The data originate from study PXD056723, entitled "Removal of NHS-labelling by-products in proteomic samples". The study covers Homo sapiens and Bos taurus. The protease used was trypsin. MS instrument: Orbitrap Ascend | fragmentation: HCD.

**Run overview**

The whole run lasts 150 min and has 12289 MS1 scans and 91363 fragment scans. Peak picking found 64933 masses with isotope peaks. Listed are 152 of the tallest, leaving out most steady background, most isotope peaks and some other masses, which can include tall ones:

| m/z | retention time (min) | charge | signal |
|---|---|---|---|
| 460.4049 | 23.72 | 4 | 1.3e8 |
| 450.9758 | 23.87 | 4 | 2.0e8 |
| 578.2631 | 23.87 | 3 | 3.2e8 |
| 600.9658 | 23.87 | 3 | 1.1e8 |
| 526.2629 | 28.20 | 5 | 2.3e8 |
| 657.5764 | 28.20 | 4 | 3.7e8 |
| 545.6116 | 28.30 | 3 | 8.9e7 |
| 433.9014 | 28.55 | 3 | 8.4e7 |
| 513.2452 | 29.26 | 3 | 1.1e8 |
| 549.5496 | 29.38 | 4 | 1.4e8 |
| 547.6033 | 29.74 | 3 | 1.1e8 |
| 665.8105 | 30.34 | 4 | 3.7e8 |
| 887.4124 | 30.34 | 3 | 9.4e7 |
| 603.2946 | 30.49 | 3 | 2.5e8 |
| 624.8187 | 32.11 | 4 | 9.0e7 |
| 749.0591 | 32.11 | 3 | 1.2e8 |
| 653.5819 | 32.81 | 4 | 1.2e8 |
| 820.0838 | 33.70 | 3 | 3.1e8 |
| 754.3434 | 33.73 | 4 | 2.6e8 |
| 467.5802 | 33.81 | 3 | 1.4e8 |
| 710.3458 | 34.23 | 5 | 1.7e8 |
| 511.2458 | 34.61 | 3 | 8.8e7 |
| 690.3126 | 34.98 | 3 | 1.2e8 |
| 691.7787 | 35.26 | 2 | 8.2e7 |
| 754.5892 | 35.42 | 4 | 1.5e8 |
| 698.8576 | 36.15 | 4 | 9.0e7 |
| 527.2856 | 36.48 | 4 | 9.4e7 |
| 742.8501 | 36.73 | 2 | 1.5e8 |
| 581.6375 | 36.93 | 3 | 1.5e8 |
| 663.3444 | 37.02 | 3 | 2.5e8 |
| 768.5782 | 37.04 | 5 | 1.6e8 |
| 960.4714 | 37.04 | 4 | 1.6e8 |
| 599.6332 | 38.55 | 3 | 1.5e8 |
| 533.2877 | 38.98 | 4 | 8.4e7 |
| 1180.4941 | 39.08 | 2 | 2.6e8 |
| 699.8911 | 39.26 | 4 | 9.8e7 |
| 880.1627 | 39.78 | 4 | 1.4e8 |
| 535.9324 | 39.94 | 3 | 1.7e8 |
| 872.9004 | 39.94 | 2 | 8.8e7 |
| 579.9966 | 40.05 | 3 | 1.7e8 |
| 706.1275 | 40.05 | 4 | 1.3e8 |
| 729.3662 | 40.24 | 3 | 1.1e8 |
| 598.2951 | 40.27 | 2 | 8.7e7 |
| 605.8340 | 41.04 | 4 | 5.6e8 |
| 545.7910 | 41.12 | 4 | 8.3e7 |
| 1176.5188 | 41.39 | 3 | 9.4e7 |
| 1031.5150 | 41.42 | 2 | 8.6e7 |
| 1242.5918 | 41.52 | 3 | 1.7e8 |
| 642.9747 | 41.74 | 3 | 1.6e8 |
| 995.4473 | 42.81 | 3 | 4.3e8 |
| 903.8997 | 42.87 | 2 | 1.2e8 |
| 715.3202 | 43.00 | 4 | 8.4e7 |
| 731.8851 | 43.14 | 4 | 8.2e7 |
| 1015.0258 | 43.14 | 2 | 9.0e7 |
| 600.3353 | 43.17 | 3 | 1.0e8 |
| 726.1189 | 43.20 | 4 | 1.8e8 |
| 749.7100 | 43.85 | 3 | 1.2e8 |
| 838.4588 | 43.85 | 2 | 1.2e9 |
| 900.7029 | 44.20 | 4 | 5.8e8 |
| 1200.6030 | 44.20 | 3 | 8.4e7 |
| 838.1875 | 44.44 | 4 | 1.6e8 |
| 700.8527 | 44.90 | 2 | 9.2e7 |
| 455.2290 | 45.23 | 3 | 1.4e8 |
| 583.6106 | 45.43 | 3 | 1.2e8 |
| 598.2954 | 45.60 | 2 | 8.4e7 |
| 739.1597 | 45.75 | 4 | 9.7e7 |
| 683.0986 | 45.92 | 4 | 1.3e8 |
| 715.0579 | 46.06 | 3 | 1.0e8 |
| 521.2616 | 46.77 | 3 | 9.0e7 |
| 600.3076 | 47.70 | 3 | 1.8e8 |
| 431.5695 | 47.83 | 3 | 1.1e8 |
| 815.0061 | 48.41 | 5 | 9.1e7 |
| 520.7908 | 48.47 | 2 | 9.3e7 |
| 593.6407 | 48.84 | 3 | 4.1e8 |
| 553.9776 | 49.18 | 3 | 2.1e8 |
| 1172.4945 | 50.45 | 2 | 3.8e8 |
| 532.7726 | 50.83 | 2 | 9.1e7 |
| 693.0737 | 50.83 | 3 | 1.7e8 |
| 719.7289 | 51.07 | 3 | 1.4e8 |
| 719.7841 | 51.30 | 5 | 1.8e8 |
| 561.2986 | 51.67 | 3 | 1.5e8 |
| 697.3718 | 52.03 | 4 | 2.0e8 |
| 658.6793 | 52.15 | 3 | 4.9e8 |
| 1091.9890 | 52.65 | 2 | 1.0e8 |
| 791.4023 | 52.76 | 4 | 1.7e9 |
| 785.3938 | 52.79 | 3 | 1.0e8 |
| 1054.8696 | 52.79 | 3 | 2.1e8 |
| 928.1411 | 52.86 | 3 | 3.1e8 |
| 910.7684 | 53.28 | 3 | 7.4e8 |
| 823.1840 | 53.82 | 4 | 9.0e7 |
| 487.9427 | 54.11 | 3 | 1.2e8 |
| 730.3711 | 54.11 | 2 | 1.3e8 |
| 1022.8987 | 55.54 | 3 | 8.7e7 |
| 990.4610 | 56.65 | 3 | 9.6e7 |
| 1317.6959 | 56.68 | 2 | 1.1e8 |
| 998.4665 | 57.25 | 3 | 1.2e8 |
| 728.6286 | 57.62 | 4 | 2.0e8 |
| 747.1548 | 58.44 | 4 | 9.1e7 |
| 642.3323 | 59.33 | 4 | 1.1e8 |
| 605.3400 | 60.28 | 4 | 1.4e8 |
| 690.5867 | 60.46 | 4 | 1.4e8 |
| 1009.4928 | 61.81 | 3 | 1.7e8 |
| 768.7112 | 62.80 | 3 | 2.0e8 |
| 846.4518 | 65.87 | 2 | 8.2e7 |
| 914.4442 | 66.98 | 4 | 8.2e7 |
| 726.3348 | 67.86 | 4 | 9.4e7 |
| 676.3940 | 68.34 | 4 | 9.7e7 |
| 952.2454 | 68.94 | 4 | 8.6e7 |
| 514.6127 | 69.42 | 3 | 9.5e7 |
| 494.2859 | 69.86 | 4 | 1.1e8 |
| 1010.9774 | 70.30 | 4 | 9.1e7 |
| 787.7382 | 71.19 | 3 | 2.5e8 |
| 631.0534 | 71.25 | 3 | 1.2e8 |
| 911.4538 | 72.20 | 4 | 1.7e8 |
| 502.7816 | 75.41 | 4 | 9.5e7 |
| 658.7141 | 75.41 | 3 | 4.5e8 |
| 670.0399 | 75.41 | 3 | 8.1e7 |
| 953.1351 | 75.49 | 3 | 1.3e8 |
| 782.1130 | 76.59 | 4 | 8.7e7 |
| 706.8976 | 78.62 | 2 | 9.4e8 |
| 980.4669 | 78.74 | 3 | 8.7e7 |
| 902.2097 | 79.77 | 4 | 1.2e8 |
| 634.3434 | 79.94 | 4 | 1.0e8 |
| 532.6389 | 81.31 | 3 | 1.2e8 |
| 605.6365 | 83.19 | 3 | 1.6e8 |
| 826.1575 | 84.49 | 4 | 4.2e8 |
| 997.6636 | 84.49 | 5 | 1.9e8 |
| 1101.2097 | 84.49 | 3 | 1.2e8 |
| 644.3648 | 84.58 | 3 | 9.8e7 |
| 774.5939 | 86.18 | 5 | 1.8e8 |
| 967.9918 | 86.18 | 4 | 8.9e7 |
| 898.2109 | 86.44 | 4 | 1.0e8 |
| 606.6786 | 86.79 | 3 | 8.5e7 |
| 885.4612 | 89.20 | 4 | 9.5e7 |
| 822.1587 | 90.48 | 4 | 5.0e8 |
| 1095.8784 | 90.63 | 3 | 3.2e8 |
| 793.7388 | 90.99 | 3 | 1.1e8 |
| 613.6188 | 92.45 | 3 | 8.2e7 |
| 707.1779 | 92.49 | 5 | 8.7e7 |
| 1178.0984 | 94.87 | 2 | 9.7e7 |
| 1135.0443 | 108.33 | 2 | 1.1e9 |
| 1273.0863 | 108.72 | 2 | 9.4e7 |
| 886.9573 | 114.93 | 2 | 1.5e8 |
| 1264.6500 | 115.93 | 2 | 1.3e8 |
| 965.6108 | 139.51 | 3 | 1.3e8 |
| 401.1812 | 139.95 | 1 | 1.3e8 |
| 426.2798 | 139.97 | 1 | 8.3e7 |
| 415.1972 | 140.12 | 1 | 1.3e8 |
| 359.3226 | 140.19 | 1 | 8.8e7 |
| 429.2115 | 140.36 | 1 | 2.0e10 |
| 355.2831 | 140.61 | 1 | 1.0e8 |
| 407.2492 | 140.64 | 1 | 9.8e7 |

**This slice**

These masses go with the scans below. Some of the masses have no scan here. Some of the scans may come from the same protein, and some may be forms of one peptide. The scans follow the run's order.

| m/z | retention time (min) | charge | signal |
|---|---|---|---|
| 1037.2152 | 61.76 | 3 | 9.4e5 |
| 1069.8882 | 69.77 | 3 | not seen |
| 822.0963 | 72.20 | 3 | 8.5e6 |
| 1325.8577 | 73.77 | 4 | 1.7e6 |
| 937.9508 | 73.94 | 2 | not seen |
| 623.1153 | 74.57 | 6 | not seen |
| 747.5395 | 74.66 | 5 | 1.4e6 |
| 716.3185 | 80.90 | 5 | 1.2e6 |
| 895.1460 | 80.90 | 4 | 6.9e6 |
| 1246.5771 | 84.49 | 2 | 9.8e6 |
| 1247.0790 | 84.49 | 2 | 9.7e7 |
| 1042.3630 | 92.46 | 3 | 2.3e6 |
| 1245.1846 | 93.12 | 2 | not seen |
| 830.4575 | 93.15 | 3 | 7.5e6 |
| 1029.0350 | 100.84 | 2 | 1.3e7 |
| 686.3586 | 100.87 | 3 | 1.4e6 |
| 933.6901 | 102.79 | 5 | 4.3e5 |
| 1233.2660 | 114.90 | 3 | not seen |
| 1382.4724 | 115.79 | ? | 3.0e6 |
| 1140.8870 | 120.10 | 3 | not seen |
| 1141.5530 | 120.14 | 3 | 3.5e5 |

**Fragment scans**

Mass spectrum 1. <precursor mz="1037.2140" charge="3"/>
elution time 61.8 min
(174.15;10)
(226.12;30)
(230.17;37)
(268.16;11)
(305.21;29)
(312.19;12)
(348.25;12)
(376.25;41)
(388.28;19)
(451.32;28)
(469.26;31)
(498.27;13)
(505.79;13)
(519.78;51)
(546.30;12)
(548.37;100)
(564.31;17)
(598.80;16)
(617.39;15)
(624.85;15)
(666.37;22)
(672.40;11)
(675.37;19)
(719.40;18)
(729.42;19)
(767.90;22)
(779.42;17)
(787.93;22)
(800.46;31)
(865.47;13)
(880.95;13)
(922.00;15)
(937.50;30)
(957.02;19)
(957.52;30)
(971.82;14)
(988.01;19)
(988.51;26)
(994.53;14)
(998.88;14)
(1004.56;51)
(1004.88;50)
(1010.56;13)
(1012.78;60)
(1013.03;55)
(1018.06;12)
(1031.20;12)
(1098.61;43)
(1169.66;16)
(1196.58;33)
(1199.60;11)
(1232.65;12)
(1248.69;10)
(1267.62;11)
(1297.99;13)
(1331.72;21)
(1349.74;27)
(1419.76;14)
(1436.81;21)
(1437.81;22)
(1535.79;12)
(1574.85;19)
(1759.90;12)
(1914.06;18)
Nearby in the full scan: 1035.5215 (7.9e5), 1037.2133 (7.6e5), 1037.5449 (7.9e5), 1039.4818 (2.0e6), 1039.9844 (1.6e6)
Sequence: (+304.21)-APQAGAHTPLTPQPGLAPQQQS(+79.97)PK(+304.21) with an M+1 precursor
Estimated confidence: 99%
Source protein: Granule associated Rac and RHOG effector protein 1 (GARRE1, O15063)
Peak labels: y1 451.32, y2 548.37, y7 1196.58, y7(2+) 598.80, y8 1267.62, y11(2+) 767.90, y13 1759.90, b1 376.25, b4 672.40, b5 729.42, b6 800.46, b7 937.50, b7(2+) 469.26, b8(2+) 519.78, b10 1248.69, b10(2+) 624.85, b11 1349.74, b11(2+) 675.37, b13 1574.85, b13(2+) 787.93, b17(2+) 957.02, y3-H3PO4 617.39, y7-H3PO4 1098.61, y8-H3PO4 1169.66, y11-H3PO4 1436.81, b11-H2O 1331.72, b11-H2O(2+) 666.37, b13-NH3(2+) 779.42, a1 348.25, prec-NH3(3+) 1031.20, internal PQ 226.12, internal PGL 268.16, internal TPL 312.19, internal PQPGLA 564.31, intact tag 305.21, b17(2+) isotope 957.52, y11-H3PO4 isotope 1437.81

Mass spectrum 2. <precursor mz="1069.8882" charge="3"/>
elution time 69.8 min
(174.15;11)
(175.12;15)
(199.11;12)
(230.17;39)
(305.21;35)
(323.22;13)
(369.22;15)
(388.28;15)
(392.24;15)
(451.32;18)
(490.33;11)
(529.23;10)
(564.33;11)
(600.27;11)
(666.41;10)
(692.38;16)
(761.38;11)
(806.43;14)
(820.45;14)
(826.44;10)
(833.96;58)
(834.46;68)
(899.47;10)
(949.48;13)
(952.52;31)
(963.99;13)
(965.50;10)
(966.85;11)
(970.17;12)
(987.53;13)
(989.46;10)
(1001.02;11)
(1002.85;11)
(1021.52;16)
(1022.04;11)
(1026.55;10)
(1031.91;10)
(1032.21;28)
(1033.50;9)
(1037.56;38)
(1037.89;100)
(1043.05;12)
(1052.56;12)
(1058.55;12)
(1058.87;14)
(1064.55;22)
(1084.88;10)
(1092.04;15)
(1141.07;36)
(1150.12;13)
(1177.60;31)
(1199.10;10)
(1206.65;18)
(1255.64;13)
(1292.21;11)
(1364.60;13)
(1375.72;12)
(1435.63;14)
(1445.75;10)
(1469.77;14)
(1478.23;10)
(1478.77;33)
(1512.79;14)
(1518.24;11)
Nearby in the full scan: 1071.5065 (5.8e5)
Sequence: (+304.21)-STAQQELDGK(+304.21)PAS(+79.97)PTPVIVASHTAN
Estimated confidence: 90%
Source protein: Coatomer subunit beta' (COPB2, P35606)
Peak labels: y5 529.23, y6 600.27, y12 1206.65, y16(2+) 987.53, b1 392.24, b3 564.33, b4 692.38, b5 820.45, b6 949.48, b8 1177.60, b10(2+) 833.96, y18-H2O(2+) 1064.55, b13-H3PO4(2+) 952.52, b14-H3PO4(2+) 1001.02, b15-NH3(2+) 1092.04, intact tag 305.21, b10(2+) isotope 834.46

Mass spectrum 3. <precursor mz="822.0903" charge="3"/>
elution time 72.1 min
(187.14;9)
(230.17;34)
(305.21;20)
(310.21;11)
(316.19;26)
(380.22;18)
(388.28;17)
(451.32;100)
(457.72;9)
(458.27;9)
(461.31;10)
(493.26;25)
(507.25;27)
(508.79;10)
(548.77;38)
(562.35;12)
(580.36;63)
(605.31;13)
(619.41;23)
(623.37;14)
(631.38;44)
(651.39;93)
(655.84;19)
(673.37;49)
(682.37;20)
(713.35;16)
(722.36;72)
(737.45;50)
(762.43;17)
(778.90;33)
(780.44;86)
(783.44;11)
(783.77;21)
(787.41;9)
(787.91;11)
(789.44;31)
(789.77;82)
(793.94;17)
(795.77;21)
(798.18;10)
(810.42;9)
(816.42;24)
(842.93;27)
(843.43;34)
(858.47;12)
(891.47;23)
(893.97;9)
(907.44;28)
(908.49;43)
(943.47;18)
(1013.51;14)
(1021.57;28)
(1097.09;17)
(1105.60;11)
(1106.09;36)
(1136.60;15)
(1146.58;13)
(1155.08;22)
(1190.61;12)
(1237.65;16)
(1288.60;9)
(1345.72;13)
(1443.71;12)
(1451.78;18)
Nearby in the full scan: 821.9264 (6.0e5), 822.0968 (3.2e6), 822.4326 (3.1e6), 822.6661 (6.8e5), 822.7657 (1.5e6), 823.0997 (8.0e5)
Sequence: (+304.21)-RST(+79.97)QGVTLTDLQEAEK(+304.21)
Estimated confidence: 50%
Alternative assignments: (+304.21)-RS(+79.97)TQGVTLTDLQEAEK(+304.21) (prob. 45%)
The peaks do not settle the modification site.
Source protein: Protein phosphatase 1 regulatory subunit 12A (PPP1R12A, O14974)
Peak labels, assuming the first: y1 451.32, y2 580.36, y3 651.39, y4 780.44, y5 908.49, y6 1021.57, y7 1136.60, y8 1237.65, y10 1451.78, b1 461.31, b5(2+) 457.72, b6 1013.51, b6(2+) 507.25, b10 1443.71, b10(2+) 722.36, b11(2+) 778.90, b12(2+) 842.93, b13(2+) 907.44, y2-H2O 562.35, y4-H2O 762.43, y5-NH3 891.47, b3-H3PO4 631.38, b3-H3PO4(2+) 316.19, b4-H3PO4(2+) 380.22, b6-H3PO4(2+) 458.27, b7-H3PO4(2+) 508.79, b7-H2O(2+) 548.77, b8-H2O(2+) 605.31, b9-H2O(2+) 655.84, b10-H3PO4 1345.72, b10-H3PO4(2+) 673.37, b10-H2O(2+) 713.35, b12-H3PO4(2+) 793.94, b13-H3PO4(2+) 858.47, b14-H3PO4(2+) 893.97, prec-H3PO4(3+) 789.44, prec-NH3(3+) 816.42, intact tag 305.21, prec-H3PO4(3+) isotope 789.77, b12(2+) isotope 843.43

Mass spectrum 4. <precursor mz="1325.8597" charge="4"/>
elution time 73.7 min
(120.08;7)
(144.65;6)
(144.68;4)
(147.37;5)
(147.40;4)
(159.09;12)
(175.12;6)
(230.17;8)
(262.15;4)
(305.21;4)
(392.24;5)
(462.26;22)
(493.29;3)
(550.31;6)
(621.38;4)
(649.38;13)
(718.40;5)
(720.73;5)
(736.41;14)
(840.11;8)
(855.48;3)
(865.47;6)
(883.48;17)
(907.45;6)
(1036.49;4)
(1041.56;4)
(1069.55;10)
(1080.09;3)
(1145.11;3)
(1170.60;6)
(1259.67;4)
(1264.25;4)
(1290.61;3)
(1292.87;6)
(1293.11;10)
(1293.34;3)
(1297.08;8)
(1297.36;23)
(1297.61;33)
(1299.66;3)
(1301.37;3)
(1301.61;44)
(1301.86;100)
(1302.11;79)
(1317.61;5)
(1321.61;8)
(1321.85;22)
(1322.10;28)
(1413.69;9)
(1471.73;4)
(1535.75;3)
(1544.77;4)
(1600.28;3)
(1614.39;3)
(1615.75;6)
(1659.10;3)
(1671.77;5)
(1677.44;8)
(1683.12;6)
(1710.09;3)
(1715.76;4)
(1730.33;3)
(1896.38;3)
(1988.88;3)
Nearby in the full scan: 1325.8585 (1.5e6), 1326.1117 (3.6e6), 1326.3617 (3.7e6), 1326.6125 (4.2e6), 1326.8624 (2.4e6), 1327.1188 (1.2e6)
Sequence: (+304.21)-STGVSFWTQDSDENEQEQQS(+79.97)DTEEGSNK(+304.21)K(+304.21)ETQTDSISR
Estimated confidence: 65%
Alternative assignments: (+304.21)-STGVSFWTQDS(+79.97)DENEQEQQSDTEEGSNK(+304.21)K(+304.21)ETQTDSISR (prob. 15%); (+304.21)-STGVSFWTQDSDENEQEQQSDT(+79.97)EEGSNK(+304.21)K(+304.21)ETQTDSISR (prob. 5%); something unlisted (prob. 15%)
The peaks do not settle the modification site.
Source protein: Protein phosphatase 1 regulatory subunit 12A (PPP1R12A, O14974)
Peak labels, assuming the first: y1 175.12, y2 262.15, y4 462.26, y8 907.45, y9 1036.49, y14(2+) 1080.09, y17(2+) 1259.67, y17(3+) 840.11, b1 392.24, b2 493.29, b3 550.31, b4 649.38, b5 736.41, b6 883.48, b7 1069.55, b8 1170.60, b10 1413.69, b12 1615.75, b5-H2O 718.40, b6-H2O 865.47, a4 621.38, a6 855.48, a7 1041.56, prec-H3PO4(4+) 1301.37, prec-NH3(4+) 1321.61, F immonium 120.08, W immonium 159.09, intact tag 305.21, prec-NH3(4+) isotope 1321.85, prec-NH3(4+) 2nd isotope 1322.10

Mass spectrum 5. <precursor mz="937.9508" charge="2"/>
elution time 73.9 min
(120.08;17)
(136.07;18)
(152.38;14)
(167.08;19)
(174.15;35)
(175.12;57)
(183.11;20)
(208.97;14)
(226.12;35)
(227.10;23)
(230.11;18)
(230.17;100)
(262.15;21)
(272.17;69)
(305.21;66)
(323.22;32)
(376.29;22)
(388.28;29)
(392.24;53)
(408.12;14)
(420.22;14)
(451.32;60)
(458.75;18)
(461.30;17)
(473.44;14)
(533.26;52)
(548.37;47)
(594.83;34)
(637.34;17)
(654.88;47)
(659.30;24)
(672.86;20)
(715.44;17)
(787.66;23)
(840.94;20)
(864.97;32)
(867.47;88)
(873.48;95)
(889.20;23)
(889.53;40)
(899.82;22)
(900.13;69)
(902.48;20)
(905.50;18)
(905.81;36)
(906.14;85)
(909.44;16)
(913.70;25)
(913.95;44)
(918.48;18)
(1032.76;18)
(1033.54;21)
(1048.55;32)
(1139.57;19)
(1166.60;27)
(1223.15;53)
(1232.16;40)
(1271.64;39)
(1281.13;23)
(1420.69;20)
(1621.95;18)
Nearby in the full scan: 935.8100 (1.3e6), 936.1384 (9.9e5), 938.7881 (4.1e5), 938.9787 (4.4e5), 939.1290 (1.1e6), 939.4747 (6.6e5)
Sequence: not identified

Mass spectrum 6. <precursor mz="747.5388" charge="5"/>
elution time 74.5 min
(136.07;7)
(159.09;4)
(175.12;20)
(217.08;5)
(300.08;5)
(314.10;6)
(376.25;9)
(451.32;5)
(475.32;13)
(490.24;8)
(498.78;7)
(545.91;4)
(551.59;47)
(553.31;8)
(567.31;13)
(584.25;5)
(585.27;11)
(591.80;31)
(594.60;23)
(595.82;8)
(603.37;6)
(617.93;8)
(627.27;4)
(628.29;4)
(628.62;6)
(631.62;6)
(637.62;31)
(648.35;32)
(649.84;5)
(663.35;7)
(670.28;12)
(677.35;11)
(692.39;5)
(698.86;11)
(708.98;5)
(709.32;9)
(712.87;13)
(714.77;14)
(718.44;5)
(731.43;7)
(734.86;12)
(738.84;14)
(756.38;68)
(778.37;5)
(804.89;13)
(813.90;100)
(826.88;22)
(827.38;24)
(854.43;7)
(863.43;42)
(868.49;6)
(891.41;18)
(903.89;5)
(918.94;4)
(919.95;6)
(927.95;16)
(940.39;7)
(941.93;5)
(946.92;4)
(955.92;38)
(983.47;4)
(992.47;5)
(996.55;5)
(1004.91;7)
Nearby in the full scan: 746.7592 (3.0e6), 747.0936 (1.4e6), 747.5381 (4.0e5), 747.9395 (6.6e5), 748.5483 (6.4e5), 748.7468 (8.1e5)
Sequence: (+304.21)-AVQQHQHGYDS(+79.97)DEEVDSELGTWEHQLRR
Estimated confidence: 95%
Source protein: SURP and G-patch domain-containing protein 1 (SUGP1, Q8IWZ8)
Peak labels: y1 175.12, y9(2+) 591.80, y10(2+) 648.35, y11(2+) 712.87, y12(2+) 756.38, y13(2+) 813.90, y14(2+) 863.43, y15(2+) 927.95, y16(2+) 992.47, b1 376.25, b2 475.32, b3 603.37, b4 731.43, b5 868.49, b6 996.55, b6(2+) 498.78, b7(2+) 567.31, b8(2+) 595.82, b9(2+) 677.35, b10(2+) 734.86, b10(3+) 490.24, b12(3+) 584.25, b13(2+) 940.39, b13(3+) 627.27, b14(2+) 1004.91, b14(3+) 670.28, y5-NH3 692.39, y13-H2O(2+) 804.89, y14-H2O(2+) 854.43, y15-H2O(2+) 918.94, y16-H2O(2+) 983.47, b12-H3PO4(2+) 826.88, b13-H3PO4(2+) 891.41, b14-H3PO4(2+) 955.92, internal SE 217.08, Y immonium 136.07, W immonium 159.09, b12-H3PO4(2+) isotope 827.38

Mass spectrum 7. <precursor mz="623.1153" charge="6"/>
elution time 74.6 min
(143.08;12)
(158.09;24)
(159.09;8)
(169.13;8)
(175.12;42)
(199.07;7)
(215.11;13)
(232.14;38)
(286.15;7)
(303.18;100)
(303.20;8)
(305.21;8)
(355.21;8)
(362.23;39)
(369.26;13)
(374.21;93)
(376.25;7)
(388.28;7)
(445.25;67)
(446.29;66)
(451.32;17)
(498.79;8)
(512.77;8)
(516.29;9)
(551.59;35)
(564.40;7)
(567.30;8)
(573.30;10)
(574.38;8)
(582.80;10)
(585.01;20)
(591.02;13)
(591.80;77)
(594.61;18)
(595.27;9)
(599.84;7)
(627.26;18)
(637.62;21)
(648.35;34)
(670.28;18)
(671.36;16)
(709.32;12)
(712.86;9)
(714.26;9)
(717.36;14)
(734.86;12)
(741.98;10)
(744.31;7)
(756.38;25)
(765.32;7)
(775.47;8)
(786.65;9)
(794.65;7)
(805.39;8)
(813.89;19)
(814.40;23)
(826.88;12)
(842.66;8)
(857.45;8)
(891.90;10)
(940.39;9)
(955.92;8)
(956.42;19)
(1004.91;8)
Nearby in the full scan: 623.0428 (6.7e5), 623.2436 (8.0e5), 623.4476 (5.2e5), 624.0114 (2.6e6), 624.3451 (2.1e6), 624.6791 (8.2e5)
Sequence: (+304.21)-AVQQHQHGY(+79.97)DSDEEVDSELGTWEHQLRR
Estimated confidence: 45%
Alternative assignments: (+304.21)-AVQQHQHGYDS(+79.97)DEEVDSELGTWEHQLRR (prob. 45%)
The peaks do not settle the modification site.
Source protein: SURP and G-patch domain-containing protein 1 (SUGP1, Q8IWZ8)
Peak labels, assuming the first: y1 175.12, y5(2+) 355.21, y7(2+) 512.77, y9(2+) 591.80, y10(2+) 648.35, y11(2+) 712.86, y12(2+) 756.38, y13(2+) 813.89, b1 376.25, b7(2+) 567.30, b13(2+) 940.39, b13(3+) 627.26, b14(2+) 1004.91, b14(3+) 670.28, y1-NH3 158.09, y9-H2O(2+) 582.80, W immonium 159.09, intact tag 305.21, y13(2+) isotope 814.40

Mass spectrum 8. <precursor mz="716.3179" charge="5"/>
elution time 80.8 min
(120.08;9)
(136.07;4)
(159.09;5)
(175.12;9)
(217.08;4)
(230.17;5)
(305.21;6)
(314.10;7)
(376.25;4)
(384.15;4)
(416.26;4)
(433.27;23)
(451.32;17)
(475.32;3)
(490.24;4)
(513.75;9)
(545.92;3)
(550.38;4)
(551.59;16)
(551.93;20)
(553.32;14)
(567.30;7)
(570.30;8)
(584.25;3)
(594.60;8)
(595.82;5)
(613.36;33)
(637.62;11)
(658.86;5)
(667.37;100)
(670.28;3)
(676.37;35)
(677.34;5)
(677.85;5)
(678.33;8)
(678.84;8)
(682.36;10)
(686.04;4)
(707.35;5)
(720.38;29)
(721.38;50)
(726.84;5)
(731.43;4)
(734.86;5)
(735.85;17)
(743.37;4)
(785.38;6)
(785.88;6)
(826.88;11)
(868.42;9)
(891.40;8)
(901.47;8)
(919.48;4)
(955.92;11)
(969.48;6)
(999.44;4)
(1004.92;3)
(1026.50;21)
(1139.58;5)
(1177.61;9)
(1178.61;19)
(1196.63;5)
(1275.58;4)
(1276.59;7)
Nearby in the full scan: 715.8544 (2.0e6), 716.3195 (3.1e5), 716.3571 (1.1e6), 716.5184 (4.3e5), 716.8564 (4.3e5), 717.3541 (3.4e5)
Compared with scan 6, the neutral mass is about 156.10 Da lighter. Shared peaks include that scan's b8(2+), b9(2+), b10(2+), b10(3+), b12(3+), b14(2+), b14(3+) and y1. Shifted by that mass, divided by the ion's charge: scan 6's y9(2+) to 513.75 (y8(2+) here), y10(2+) to 570.30 (y9(2+) here), y12(2+) to 678.33 (y11(2+) here), y13(2+) to 735.85 (y12(2+) here), y14(2+) to 785.38 (y13(2+) here).
Sequence: (+304.21)-AVQQHQHGYDS(+79.97)DEEVDSELGTWEHQLR
Estimated confidence: 99%
Source protein: SURP and G-patch domain-containing protein 1 (SUGP1, Q8IWZ8)
Peak labels: y1 175.12, y3 416.26, y4 553.32, y5 682.36, y7 969.48, y8 1026.50, y8(2+) 513.75, y9 1139.58, y9(2+) 570.30, y11(2+) 678.33, y12(2+) 735.85, y13(2+) 785.38, b1 376.25, b2 475.32, b4 731.43, b7(2+) 567.30, b8(2+) 595.82, b9(2+) 677.34, b10(2+) 734.86, b10(3+) 490.24, b12(3+) 584.25, b14(2+) 1004.92, b14(3+) 670.28, y12-H2O(2+) 726.84, b12-H3PO4(2+) 826.88, b13-H3PO4(2+) 891.40, b14-H3PO4(2+) 955.92, Y immonium 136.07, W immonium 159.09, intact tag 305.21, b9(2+) isotope 677.85, y11(2+) isotope 678.84, y13(2+) isotope 785.88

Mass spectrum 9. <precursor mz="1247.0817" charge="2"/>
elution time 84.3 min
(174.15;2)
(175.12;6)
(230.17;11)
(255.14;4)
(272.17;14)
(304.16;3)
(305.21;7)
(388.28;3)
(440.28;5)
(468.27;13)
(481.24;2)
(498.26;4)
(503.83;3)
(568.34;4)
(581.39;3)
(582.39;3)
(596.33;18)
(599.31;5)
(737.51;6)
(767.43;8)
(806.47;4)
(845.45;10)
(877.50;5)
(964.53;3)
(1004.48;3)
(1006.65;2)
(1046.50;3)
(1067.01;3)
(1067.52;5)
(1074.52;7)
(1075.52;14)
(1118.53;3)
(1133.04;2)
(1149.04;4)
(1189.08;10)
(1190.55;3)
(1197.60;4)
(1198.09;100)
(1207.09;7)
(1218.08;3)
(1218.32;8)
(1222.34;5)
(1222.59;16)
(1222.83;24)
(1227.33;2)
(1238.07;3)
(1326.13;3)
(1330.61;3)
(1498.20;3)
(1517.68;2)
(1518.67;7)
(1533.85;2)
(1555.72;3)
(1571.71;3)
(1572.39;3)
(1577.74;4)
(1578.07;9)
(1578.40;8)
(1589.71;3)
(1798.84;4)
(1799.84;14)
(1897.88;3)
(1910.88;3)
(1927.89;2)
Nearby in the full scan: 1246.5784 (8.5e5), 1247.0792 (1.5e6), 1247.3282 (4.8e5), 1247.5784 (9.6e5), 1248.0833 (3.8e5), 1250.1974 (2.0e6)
Sequence: (+304.21)-YQPLASTAS(+79.97)DNDFVTPEPR with an M+1 precursor
Estimated confidence: 55%
Alternative assignments: (+304.21)-YQPLAST(+79.97)ASDNDFVTPEPR with an M+1 precursor (prob. 35%)
The peaks do not settle the modification site.
Source protein: Condensin complex subunit 1 (NCAPD2, Q15021)
Peak labels, assuming the first: y1 175.12, y2 272.17, y4 498.26, y5 599.31, y7 845.45, y9 1074.52, b1 468.27, b2 596.33, b4 806.47, b5 877.50, b6 964.53, y2-NH3 255.14, y4-NH3 481.24, y14-H3PO4 1517.68, y17-H3PO4 1798.84, a1 440.28, a2 568.34, prec-H3PO4(2+) 1197.60, prec-NH3(2+) 1238.07, intact tag 305.21, y9 isotope 1075.52, prec-H3PO4(2+) isotope 1198.09, y14-H3PO4 isotope 1518.67, y17-H3PO4 isotope 1799.84

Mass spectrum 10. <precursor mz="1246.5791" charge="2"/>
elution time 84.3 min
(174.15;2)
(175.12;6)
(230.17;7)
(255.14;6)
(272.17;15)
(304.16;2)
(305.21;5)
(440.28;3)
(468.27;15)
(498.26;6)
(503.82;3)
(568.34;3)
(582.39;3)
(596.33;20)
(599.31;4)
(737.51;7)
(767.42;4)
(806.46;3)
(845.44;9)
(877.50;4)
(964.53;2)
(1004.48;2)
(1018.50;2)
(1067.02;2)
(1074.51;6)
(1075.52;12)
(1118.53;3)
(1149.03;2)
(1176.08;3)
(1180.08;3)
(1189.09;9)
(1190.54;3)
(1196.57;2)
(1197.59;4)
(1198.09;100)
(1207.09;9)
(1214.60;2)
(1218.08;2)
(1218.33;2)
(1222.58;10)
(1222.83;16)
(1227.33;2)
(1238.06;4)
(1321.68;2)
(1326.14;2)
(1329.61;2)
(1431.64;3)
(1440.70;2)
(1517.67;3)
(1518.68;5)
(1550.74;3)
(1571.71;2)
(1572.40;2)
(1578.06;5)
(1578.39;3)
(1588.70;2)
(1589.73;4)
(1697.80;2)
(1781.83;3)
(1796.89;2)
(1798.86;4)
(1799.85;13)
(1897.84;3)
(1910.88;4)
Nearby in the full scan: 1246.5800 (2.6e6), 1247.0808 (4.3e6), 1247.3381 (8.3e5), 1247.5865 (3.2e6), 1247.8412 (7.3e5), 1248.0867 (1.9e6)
Sequence: (+304.21)-YQPLASTAS(+79.97)DNDFVTPEPR
Estimated confidence: 80%
Alternative assignments: (+304.21)-YQPLAST(+79.97)ASDNDFVTPEPR (prob. 20%)
The peaks do not settle the modification site.
Source protein: Condensin complex subunit 1 (NCAPD2, Q15021)
Peak labels, assuming the first: y1 175.12, y2 272.17, y4 498.26, y5 599.31, y7 845.44, y9 1074.51, b1 468.27, b2 596.33, b4 806.46, b5 877.50, b6 964.53, y2-NH3 255.14, y14-H3PO4 1517.67, y15-H3PO4 1588.70, y17-H3PO4 1798.86, a1 440.28, a2 568.34, prec-H3PO4(2+) 1197.59, prec-NH3(2+) 1238.06, intact tag 305.21, y14-H3PO4 isotope 1518.68

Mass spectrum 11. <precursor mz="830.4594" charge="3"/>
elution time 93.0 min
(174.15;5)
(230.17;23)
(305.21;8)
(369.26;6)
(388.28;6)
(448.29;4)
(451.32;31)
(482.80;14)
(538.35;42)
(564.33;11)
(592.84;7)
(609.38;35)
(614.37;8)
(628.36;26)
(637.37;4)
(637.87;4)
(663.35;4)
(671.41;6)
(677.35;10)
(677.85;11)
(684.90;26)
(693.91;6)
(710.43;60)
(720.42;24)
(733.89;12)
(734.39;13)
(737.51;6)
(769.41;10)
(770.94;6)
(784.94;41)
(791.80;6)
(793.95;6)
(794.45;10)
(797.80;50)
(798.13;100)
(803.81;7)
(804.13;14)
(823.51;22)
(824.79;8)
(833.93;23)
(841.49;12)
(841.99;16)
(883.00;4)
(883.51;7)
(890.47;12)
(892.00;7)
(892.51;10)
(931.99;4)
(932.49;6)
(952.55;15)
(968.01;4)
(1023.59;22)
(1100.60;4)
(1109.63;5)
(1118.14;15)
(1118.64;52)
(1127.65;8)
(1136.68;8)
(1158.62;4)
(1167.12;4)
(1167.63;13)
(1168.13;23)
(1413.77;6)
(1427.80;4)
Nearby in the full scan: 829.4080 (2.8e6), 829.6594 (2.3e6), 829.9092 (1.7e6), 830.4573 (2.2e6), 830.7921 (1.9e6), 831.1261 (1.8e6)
Sequence: (+304.21)-K(+304.21)TGS(+79.97)YGALAEITASK(+304.21)
Estimated confidence: 98%
Source protein: Protein phosphatase 1 regulatory subunit 12A (PPP1R12A, O14974)
Peak labels: y1 451.32, y2 538.35, y3 609.38, y4 710.43, y5 823.51, y6 952.55, y7 1023.59, y8 1136.68, y11 1427.80, b1 737.51, b1(2+) 369.26, b3(2+) 448.29, b7(2+) 677.35, b8(2+) 733.89, b9(2+) 769.41, b10(2+) 833.93, b11(2+) 890.47, b4-H3PO4(2+) 482.80, b5-H3PO4(2+) 564.33, b6-H3PO4(2+) 592.84, b7-H3PO4(2+) 628.36, b8-H3PO4(2+) 684.90, b9-H3PO4(2+) 720.42, b10-H3PO4(2+) 784.94, b11-H3PO4(2+) 841.49, b12-H3PO4(2+) 892.00, b12-H2O(2+) 931.99, b12-NH3(2+) 932.49, prec-H3PO4(3+) 797.80, prec-NH3(3+) 824.79, intact tag 305.21, b7(2+) isotope 677.85, b8(2+) isotope 734.39, prec-H3PO4(3+) isotope 798.13, b11-H3PO4(2+) isotope 841.99, b12-H3PO4(2+) isotope 892.51

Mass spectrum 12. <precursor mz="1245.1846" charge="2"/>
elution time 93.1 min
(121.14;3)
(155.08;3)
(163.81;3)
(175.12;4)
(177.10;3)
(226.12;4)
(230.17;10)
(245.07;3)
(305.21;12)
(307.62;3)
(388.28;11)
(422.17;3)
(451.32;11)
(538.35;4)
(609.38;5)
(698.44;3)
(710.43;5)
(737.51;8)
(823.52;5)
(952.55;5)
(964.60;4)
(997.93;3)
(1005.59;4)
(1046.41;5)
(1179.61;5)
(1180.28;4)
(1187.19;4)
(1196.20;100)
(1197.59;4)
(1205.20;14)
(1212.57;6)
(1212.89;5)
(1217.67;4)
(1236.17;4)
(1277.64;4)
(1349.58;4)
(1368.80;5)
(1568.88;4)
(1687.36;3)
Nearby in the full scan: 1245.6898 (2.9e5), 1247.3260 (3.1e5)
Same neutral mass as scan 11, at another charge and at about the same time. Shared peaks include scan 11's b1, y1, y2, y3, y4, y5 and y6.
Sequence: (+304.21)-K(+304.21)TGS(+79.97)YGALAEITASK(+304.21)
Estimated confidence: 75%
Alternative assignments: (+304.21)-K(+304.21)T(+79.97)GSYGALAEITASK(+304.21) (prob. 20%)
The peaks do not settle the modification site.
Source protein: Protein phosphatase 1 regulatory subunit 12A (PPP1R12A, O14974)
Peak labels, assuming the first: y1 451.32, y2 538.35, y3 609.38, y4 710.43, y5 823.52, y6 952.55, b1 737.51, y7-H2O 1005.59, b4-H3PO4 964.60, b8-H3PO4 1368.80, b10-H3PO4 1568.88, prec-H3PO4(2+) 1196.20, prec-H2O(2+) 1236.17, intact tag 305.21

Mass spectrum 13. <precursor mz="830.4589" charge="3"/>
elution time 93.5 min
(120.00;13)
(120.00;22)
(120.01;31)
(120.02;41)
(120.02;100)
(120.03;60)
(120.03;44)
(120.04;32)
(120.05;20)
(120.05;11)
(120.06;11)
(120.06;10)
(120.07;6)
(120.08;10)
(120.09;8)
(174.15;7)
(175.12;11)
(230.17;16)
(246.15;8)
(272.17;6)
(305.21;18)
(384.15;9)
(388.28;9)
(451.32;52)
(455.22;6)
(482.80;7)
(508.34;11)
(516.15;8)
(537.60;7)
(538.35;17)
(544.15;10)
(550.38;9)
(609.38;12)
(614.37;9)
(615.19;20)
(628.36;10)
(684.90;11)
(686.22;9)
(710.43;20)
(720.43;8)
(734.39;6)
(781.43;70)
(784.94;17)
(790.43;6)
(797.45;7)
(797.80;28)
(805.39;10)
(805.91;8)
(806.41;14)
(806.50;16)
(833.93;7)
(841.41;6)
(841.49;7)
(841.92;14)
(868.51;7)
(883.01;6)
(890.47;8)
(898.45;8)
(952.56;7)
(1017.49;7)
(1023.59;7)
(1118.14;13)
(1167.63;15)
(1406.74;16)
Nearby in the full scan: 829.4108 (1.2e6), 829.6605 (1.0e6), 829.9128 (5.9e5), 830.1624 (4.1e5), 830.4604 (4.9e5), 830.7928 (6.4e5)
Same precursor as scan 11 and at about the same time. Recurring here: that scan's b10(2+), b11(2+), y1, y2, y3, y4, y6 and y7.
Sequence: (+304.21)-K(+304.21)TGS(+79.97)YGALAEITASK(+304.21)
Estimated confidence: 90%
Alternative assignments: (+304.21)-K(+304.21)T(+79.97)GSYGALAEITASK(+304.21) (prob. 10%)
The peaks do not settle the modification site.
Source protein: Protein phosphatase 1 regulatory subunit 12A (PPP1R12A, O14974)
Peak labels, assuming the first: y1 451.32, y2 538.35, y3 609.38, y4 710.43, y6 952.56, y7 1023.59, b10(2+) 833.93, b11(2+) 890.47, b4-H3PO4(2+) 482.80, b7-H3PO4(2+) 628.36, b8-H3PO4(2+) 684.90, b9-H3PO4(2+) 720.43, b10-H3PO4(2+) 784.94, prec-H3PO4(3+) 797.80, intact tag 305.21

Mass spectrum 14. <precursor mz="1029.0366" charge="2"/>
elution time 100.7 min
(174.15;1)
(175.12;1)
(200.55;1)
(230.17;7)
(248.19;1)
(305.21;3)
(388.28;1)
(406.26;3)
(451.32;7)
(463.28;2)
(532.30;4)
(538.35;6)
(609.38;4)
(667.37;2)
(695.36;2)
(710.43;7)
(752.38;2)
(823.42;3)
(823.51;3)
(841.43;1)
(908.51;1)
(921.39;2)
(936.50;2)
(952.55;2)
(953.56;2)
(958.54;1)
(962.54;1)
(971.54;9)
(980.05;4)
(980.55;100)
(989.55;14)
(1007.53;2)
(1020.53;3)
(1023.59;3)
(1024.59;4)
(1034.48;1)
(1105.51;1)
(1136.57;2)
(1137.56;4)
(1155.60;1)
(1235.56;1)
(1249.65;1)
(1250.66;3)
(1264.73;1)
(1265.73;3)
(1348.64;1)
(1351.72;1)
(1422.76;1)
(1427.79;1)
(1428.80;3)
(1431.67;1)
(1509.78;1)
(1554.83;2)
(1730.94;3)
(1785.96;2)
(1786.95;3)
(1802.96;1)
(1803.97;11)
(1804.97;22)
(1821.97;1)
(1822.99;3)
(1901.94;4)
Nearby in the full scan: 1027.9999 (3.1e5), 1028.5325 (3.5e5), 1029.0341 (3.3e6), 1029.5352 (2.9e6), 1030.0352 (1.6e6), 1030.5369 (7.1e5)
Relative to scan 13, the neutral mass is about 432.30 Da lighter. Recurring here: that scan's y1, y2, y3, y4, y6 and y7.
Sequence: (+304.21)-TGS(+79.97)YGALAEITASK(+304.21)
Estimated confidence: 99%
Source protein: Protein phosphatase 1 regulatory subunit 12A (PPP1R12A, O14974)
Peak labels: y1 451.32, y2 538.35, y3 609.38, y4 710.43, y5 823.51, y6 952.55, y7 1023.59, y10 1264.73, y11 1427.79, b1 406.26, b2 463.28, b6 921.39, b7 1034.48, b8 1105.51, b3-H3PO4 532.30, b4-H3PO4 695.36, b5-H3PO4 752.38, b6-H3PO4 823.42, b7-H3PO4 936.50, b8-H3PO4 1007.53, b9-H3PO4 1136.57, b10-H3PO4 1249.65, prec-H3PO4(2+) 980.05, prec-NH3(2+) 1020.53, intact tag 305.21, y6 isotope 953.56, y7 isotope 1024.59

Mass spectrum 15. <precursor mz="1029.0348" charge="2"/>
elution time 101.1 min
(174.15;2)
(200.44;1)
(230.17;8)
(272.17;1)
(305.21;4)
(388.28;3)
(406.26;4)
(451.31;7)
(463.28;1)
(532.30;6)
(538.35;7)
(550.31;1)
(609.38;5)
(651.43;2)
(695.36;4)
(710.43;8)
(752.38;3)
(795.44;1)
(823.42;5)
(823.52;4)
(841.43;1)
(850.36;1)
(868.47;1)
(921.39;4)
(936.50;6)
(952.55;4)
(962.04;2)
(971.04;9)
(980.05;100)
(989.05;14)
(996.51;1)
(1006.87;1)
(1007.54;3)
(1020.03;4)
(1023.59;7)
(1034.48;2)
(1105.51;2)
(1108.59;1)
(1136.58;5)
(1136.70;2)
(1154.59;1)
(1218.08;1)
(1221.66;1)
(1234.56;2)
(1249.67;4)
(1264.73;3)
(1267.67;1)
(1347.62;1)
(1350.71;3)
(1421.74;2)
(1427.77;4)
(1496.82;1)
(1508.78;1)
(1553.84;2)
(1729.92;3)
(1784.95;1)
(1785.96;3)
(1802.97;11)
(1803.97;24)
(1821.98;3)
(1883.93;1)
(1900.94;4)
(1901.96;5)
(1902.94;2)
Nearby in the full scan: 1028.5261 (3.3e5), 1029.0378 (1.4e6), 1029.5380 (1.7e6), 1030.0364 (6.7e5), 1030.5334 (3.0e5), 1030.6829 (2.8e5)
The same precursor as scan 14 and at about the same time. Recurring here: that scan's y2, y3, y4, y5, y6, y7, y10 and y11.
Sequence: (+304.21)-TGS(+79.97)YGALAEITASK(+304.21)
Estimated confidence: 99%
Source protein: Protein phosphatase 1 regulatory subunit 12A (PPP1R12A, O14974)
Peak labels: y1 451.31, y2 538.35, y3 609.38, y4 710.43, y5 823.52, y6 952.55, y7 1023.59, y10 1264.73, y11 1427.77, b1 406.26, b2 463.28, b5 850.36, b6 921.39, b7 1034.48, b8 1105.51, b9 1234.56, b10 1347.62, y12-H3PO4 1496.82, y13-H3PO4 1553.84, b3-H3PO4 532.30, b4-H3PO4 695.36, b5-H3PO4 752.38, b6-H3PO4 823.42, b7-H3PO4 936.50, b8-H3PO4 1007.54, b9-H3PO4 1136.58, b10-H3PO4 1249.67, b11-H3PO4 1350.71, b12-H3PO4 1421.74, b13-H3PO4 1508.78, prec-H3PO4(2+) 980.05, prec-H2O(2+) 1020.03, intact tag 305.21

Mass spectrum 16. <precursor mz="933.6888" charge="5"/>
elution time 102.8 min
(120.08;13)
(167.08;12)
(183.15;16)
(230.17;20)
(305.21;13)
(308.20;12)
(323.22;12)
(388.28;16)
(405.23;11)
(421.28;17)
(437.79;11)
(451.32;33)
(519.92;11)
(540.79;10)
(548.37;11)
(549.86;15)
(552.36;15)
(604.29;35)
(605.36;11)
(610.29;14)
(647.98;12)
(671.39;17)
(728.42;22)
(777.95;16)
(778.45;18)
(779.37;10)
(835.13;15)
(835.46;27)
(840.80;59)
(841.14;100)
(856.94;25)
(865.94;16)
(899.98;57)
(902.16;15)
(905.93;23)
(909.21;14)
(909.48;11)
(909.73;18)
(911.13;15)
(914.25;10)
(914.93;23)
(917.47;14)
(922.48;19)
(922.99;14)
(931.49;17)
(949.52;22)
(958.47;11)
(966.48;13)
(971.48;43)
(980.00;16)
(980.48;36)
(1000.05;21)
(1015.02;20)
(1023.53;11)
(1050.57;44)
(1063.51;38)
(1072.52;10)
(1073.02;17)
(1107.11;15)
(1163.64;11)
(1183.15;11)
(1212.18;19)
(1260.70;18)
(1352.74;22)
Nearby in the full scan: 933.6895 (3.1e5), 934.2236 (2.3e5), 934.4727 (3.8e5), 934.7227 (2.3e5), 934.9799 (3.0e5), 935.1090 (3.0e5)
Sequence: (+304.21)-K(+304.21)HSS(+79.97)GEQDTSTLPSPPLLTTVEDVNQDNK(+304.21)TK(+304.21) with an M+1 precursor
Estimated confidence: 55%
Alternative assignments: (+304.21)-K(+304.21)HS(+79.97)SGEQDTSTLPSPPLLTTVEDVNQDNK(+304.21)TK(+304.21) with an M+1 precursor (prob. 35%)
The peaks do not settle the modification site.
Source protein: Granule associated Rac and RHOG effector protein 1 (GARRE1, O15063)
Peak labels, assuming the first: y1 451.32, y2 552.36, y4(2+) 549.86, y6(2+) 671.39, y7(2+) 728.42, y8(2+) 777.95, y9(2+) 835.46, y10(2+) 899.98, y11(2+) 949.52, y12(2+) 1000.05, y13(2+) 1050.57, y14(2+) 1107.11, y16(2+) 1212.18, y17(2+) 1260.70, y17(3+) 840.80, y19(2+) 1352.74, y19(3+) 902.16, b2(2+) 437.79, b8(2+) 779.37, b8(3+) 519.92, b12(2+) 980.48, b14(2+) 1072.52, b11-H2O(2+) 914.93, b12-H3PO4(2+) 931.49, b12-H2O(2+) 971.48, b14-H3PO4(2+) 1023.53, b14-H2O(2+) 1063.51, internal PPL 308.20, internal PPLL 421.28, internal PSPPLL 605.36, intact tag 305.21, y8(2+) isotope 778.45, y17(3+) isotope 841.14, b14(2+) isotope 1073.02

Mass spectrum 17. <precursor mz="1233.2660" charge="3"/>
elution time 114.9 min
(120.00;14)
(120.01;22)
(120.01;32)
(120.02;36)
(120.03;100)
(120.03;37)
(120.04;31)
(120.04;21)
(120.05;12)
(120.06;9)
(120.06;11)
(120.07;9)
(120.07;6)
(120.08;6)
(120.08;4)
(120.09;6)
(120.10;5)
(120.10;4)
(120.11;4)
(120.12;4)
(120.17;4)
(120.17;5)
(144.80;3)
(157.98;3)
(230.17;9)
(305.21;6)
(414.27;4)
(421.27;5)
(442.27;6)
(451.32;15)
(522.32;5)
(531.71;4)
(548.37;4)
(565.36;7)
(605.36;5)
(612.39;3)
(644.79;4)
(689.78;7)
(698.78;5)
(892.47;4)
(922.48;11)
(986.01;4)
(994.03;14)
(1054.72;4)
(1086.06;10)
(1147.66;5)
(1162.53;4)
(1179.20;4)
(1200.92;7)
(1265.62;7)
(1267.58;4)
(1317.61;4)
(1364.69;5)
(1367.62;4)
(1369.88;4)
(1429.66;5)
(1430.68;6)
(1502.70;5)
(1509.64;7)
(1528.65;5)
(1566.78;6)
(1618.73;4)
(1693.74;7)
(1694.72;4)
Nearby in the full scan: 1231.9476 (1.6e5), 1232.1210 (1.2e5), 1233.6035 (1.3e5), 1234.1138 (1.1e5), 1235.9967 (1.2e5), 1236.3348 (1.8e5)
Sequence: (+304.21)-HSSGEQDTS(+79.97)TLPSPPLLTTVEDVNQDNK(+304.21)
Estimated confidence: 35%
Alternative assignments: (+304.21)-HSSGEQDT(+79.97)STLPSPPLLTTVEDVNQDNK(+304.21) (prob. 15%); (+304.21)-HSSGEQDTST(+79.97)LPSPPLLTTVEDVNQDNK(+304.21) (prob. 10%); (+304.21)-HSS(+79.97)GEQDTSTLPSPPLLTTVEDVNQDNK(+304.21) (prob. 10%); something unlisted (prob. 30%)
The peaks do not settle the modification site.
Source protein: Granule associated Rac and RHOG effector protein 1 (GARRE1, O15063), if the peptide is right
Peak labels, assuming the first: y1 451.32, y2 565.36, y5 922.48, y8 1265.62, y9 1364.69, y11 1566.78, y15(2+) 994.03, y17(2+) 1086.06, b1 442.27, b10-H2O(2+) 698.78, b11-H3PO4 1429.66, b11-H2O 1509.64, b13-H2O 1693.74, b13-NH3 1694.72, a1 414.27, intact tag 305.21

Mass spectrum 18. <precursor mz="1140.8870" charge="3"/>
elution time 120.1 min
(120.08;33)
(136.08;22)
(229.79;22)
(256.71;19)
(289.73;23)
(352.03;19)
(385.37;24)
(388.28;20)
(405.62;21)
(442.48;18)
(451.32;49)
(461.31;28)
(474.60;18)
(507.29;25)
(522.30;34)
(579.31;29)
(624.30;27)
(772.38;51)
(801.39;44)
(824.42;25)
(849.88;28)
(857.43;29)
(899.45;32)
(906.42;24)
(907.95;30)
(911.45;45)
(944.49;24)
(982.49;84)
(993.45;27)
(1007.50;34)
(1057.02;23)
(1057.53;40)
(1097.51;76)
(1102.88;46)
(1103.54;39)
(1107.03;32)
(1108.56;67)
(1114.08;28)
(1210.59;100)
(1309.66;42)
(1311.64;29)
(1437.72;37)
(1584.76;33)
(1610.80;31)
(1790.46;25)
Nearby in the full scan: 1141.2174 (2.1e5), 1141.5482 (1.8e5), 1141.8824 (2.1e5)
Sequence: (+304.21)-RVLS(+79.97)GQDDEEQGLTAQVLDASSLSFNTR
Estimated confidence: 99%
Source protein: Vesicle transport protein SFT2A (SFT2D1, Q8WV19)
Peak labels: y5 624.30, y7 824.42, y8 911.45, y9 982.49, y10 1097.51, y11 1210.59, y12 1309.66, y13 1437.72, b1 461.31, b12(2+) 849.88, b13(2+) 906.42, b8-H3PO4(2+) 579.31, b11-H3PO4(2+) 772.38, b13-H3PO4(2+) 857.43, b14-H3PO4(2+) 907.95, b16-H3PO4(2+) 1007.50, F immonium 120.08

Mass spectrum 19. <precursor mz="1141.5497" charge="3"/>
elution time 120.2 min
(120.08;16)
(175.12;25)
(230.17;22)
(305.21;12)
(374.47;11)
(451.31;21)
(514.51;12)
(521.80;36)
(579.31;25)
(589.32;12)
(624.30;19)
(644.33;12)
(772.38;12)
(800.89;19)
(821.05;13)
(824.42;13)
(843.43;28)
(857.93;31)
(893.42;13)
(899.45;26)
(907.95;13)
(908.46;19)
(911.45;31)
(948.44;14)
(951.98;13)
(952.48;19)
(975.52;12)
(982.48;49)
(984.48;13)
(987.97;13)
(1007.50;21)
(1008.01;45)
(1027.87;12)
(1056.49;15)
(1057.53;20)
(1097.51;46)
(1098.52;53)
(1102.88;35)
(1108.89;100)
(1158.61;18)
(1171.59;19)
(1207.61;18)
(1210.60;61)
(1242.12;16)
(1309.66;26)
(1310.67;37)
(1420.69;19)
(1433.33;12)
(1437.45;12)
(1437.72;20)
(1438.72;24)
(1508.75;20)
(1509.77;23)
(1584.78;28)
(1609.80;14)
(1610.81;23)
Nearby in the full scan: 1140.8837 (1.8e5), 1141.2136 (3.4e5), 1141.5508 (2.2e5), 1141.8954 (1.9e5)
Sequence: (+304.21)-RVLS(+79.97)GQDDEEQGLTAQVLDASSLSFNTR with an M+2 precursor
Estimated confidence: 99%
Source protein: Vesicle transport protein SFT2A (SFT2D1, Q8WV19)
Peak labels: y1 175.12, y5 624.30, y7 824.42, y8 911.45, y9 982.48, y10 1097.51, y11 1210.60, y12 1309.66, y13 1437.72, y14 1508.75, y15 1609.80, b16(2+) 1056.49, y13-NH3 1420.69, b7-H3PO4(2+) 521.80, b8-H3PO4(2+) 579.31, b11-H3PO4(2+) 772.38, b12-H3PO4(2+) 800.89, b14-H3PO4(2+) 907.95, b14-NH3(2+) 948.44, b16-H3PO4(2+) 1007.50, F immonium 120.08, intact tag 305.21, b16-H3PO4(2+) isotope 1008.01, y10 isotope 1098.52, y12 isotope 1310.67, y13 isotope 1438.72, y14 isotope 1509.77, y15 isotope 1610.81

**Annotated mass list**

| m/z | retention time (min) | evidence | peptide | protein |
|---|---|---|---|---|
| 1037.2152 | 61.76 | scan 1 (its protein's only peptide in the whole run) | (+304.21)-APQAGAHTPLTPQPGLAPQQQS(+79.97)PK(+304.21) with an M+1 precursor | GARRE1 (rests on one peptide) |
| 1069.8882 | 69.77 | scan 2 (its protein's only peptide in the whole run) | (+304.21)-STAQQELDGK(+304.21)PAS(+79.97)PTPVIVASHTAN | COPB2 (rests on one peptide) |
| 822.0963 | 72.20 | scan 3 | (+304.21)-RST(+79.97)QGVTLTDLQEAEK(+304.21) (site uncertain) | PPP1R12A |
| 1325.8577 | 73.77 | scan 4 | (+304.21)-STGVSFWTQDSDENEQEQQS(+79.97)DTEEGSNK(+304.21)K(+304.21)ETQTDSISR (site uncertain) | PPP1R12A |
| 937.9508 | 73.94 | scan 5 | unassigned | - |
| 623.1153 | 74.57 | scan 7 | (+304.21)-AVQQHQHGY(+79.97)DSDEEVDSELGTWEHQLRR (site uncertain) | SUGP1 |
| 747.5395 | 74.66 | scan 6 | (+304.21)-AVQQHQHGYDS(+79.97)DEEVDSELGTWEHQLRR | SUGP1 |
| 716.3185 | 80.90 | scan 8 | (+304.21)-AVQQHQHGYDS(+79.97)DEEVDSELGTWEHQLR | SUGP1 |
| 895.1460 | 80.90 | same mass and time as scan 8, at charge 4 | (+304.21)-AVQQHQHGYDS(+79.97)DEEVDSELGTWEHQLR | SUGP1 |
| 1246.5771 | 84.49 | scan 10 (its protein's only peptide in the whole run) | (+304.21)-YQPLASTAS(+79.97)DNDFVTPEPR (site uncertain) | NCAPD2 (rests on one peptide) |
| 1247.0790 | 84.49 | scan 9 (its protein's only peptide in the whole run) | (+304.21)-YQPLASTAS(+79.97)DNDFVTPEPR with an M+1 precursor (site uncertain) | NCAPD2 (rests on one peptide) |
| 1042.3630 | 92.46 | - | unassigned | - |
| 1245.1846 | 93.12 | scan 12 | (+304.21)-K(+304.21)TGS(+79.97)YGALAEITASK(+304.21) (site uncertain) | PPP1R12A |
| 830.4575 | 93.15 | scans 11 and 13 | (+304.21)-K(+304.21)TGS(+79.97)YGALAEITASK(+304.21) | PPP1R12A |
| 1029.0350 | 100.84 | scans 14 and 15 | (+304.21)-TGS(+79.97)YGALAEITASK(+304.21) | PPP1R12A |
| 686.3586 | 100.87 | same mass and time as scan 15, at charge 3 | (+304.21)-TGS(+79.97)YGALAEITASK(+304.21) | PPP1R12A |
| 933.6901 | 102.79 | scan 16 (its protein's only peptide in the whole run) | (+304.21)-K(+304.21)HSS(+79.97)GEQDTSTLPSPPLLTTVEDVNQDNK(+304.21)TK(+304.21) with an M+1 precursor (site uncertain) | GARRE1 (rests on one peptide) |
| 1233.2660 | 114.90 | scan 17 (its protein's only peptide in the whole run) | (+304.21)-HSSGEQDTS(+79.97)TLPSPPLLTTVEDVNQDNK(+304.21) (only a guess) | GARRE1, if the peptide is right (rests on one peptide) |
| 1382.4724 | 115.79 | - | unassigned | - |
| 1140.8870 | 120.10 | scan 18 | (+304.21)-RVLS(+79.97)GQDDEEQGLTAQVLDASSLSFNTR | SFT2D1 |
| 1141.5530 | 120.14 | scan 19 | (+304.21)-RVLS(+79.97)GQDDEEQGLTAQVLDASSLSFNTR with an M+2 precursor | SFT2D1 |

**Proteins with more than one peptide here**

- Scans 1 and 16: 2 peptides of Granule associated Rac and RHOG effector protein 1 (GARRE1, O15063). These scans cover residues 702-725 and 943-973 of its 1070 residues. Scan 17 may belong here too.
- Scans 3, 4, 11, 12, 13, 14 and 15: 4 peptides of Protein phosphatase 1 regulatory subunit 12A (PPP1R12A, O14974). These scans cover residues 442-456, 694-709 and 852-889 of its 1030 residues.
- Scans 6, 7 and 8: 2 peptides of SURP and G-patch domain-containing protein 1 (SUGP1, Q8IWZ8). These scans cover residues 475-502 of its 645 residues.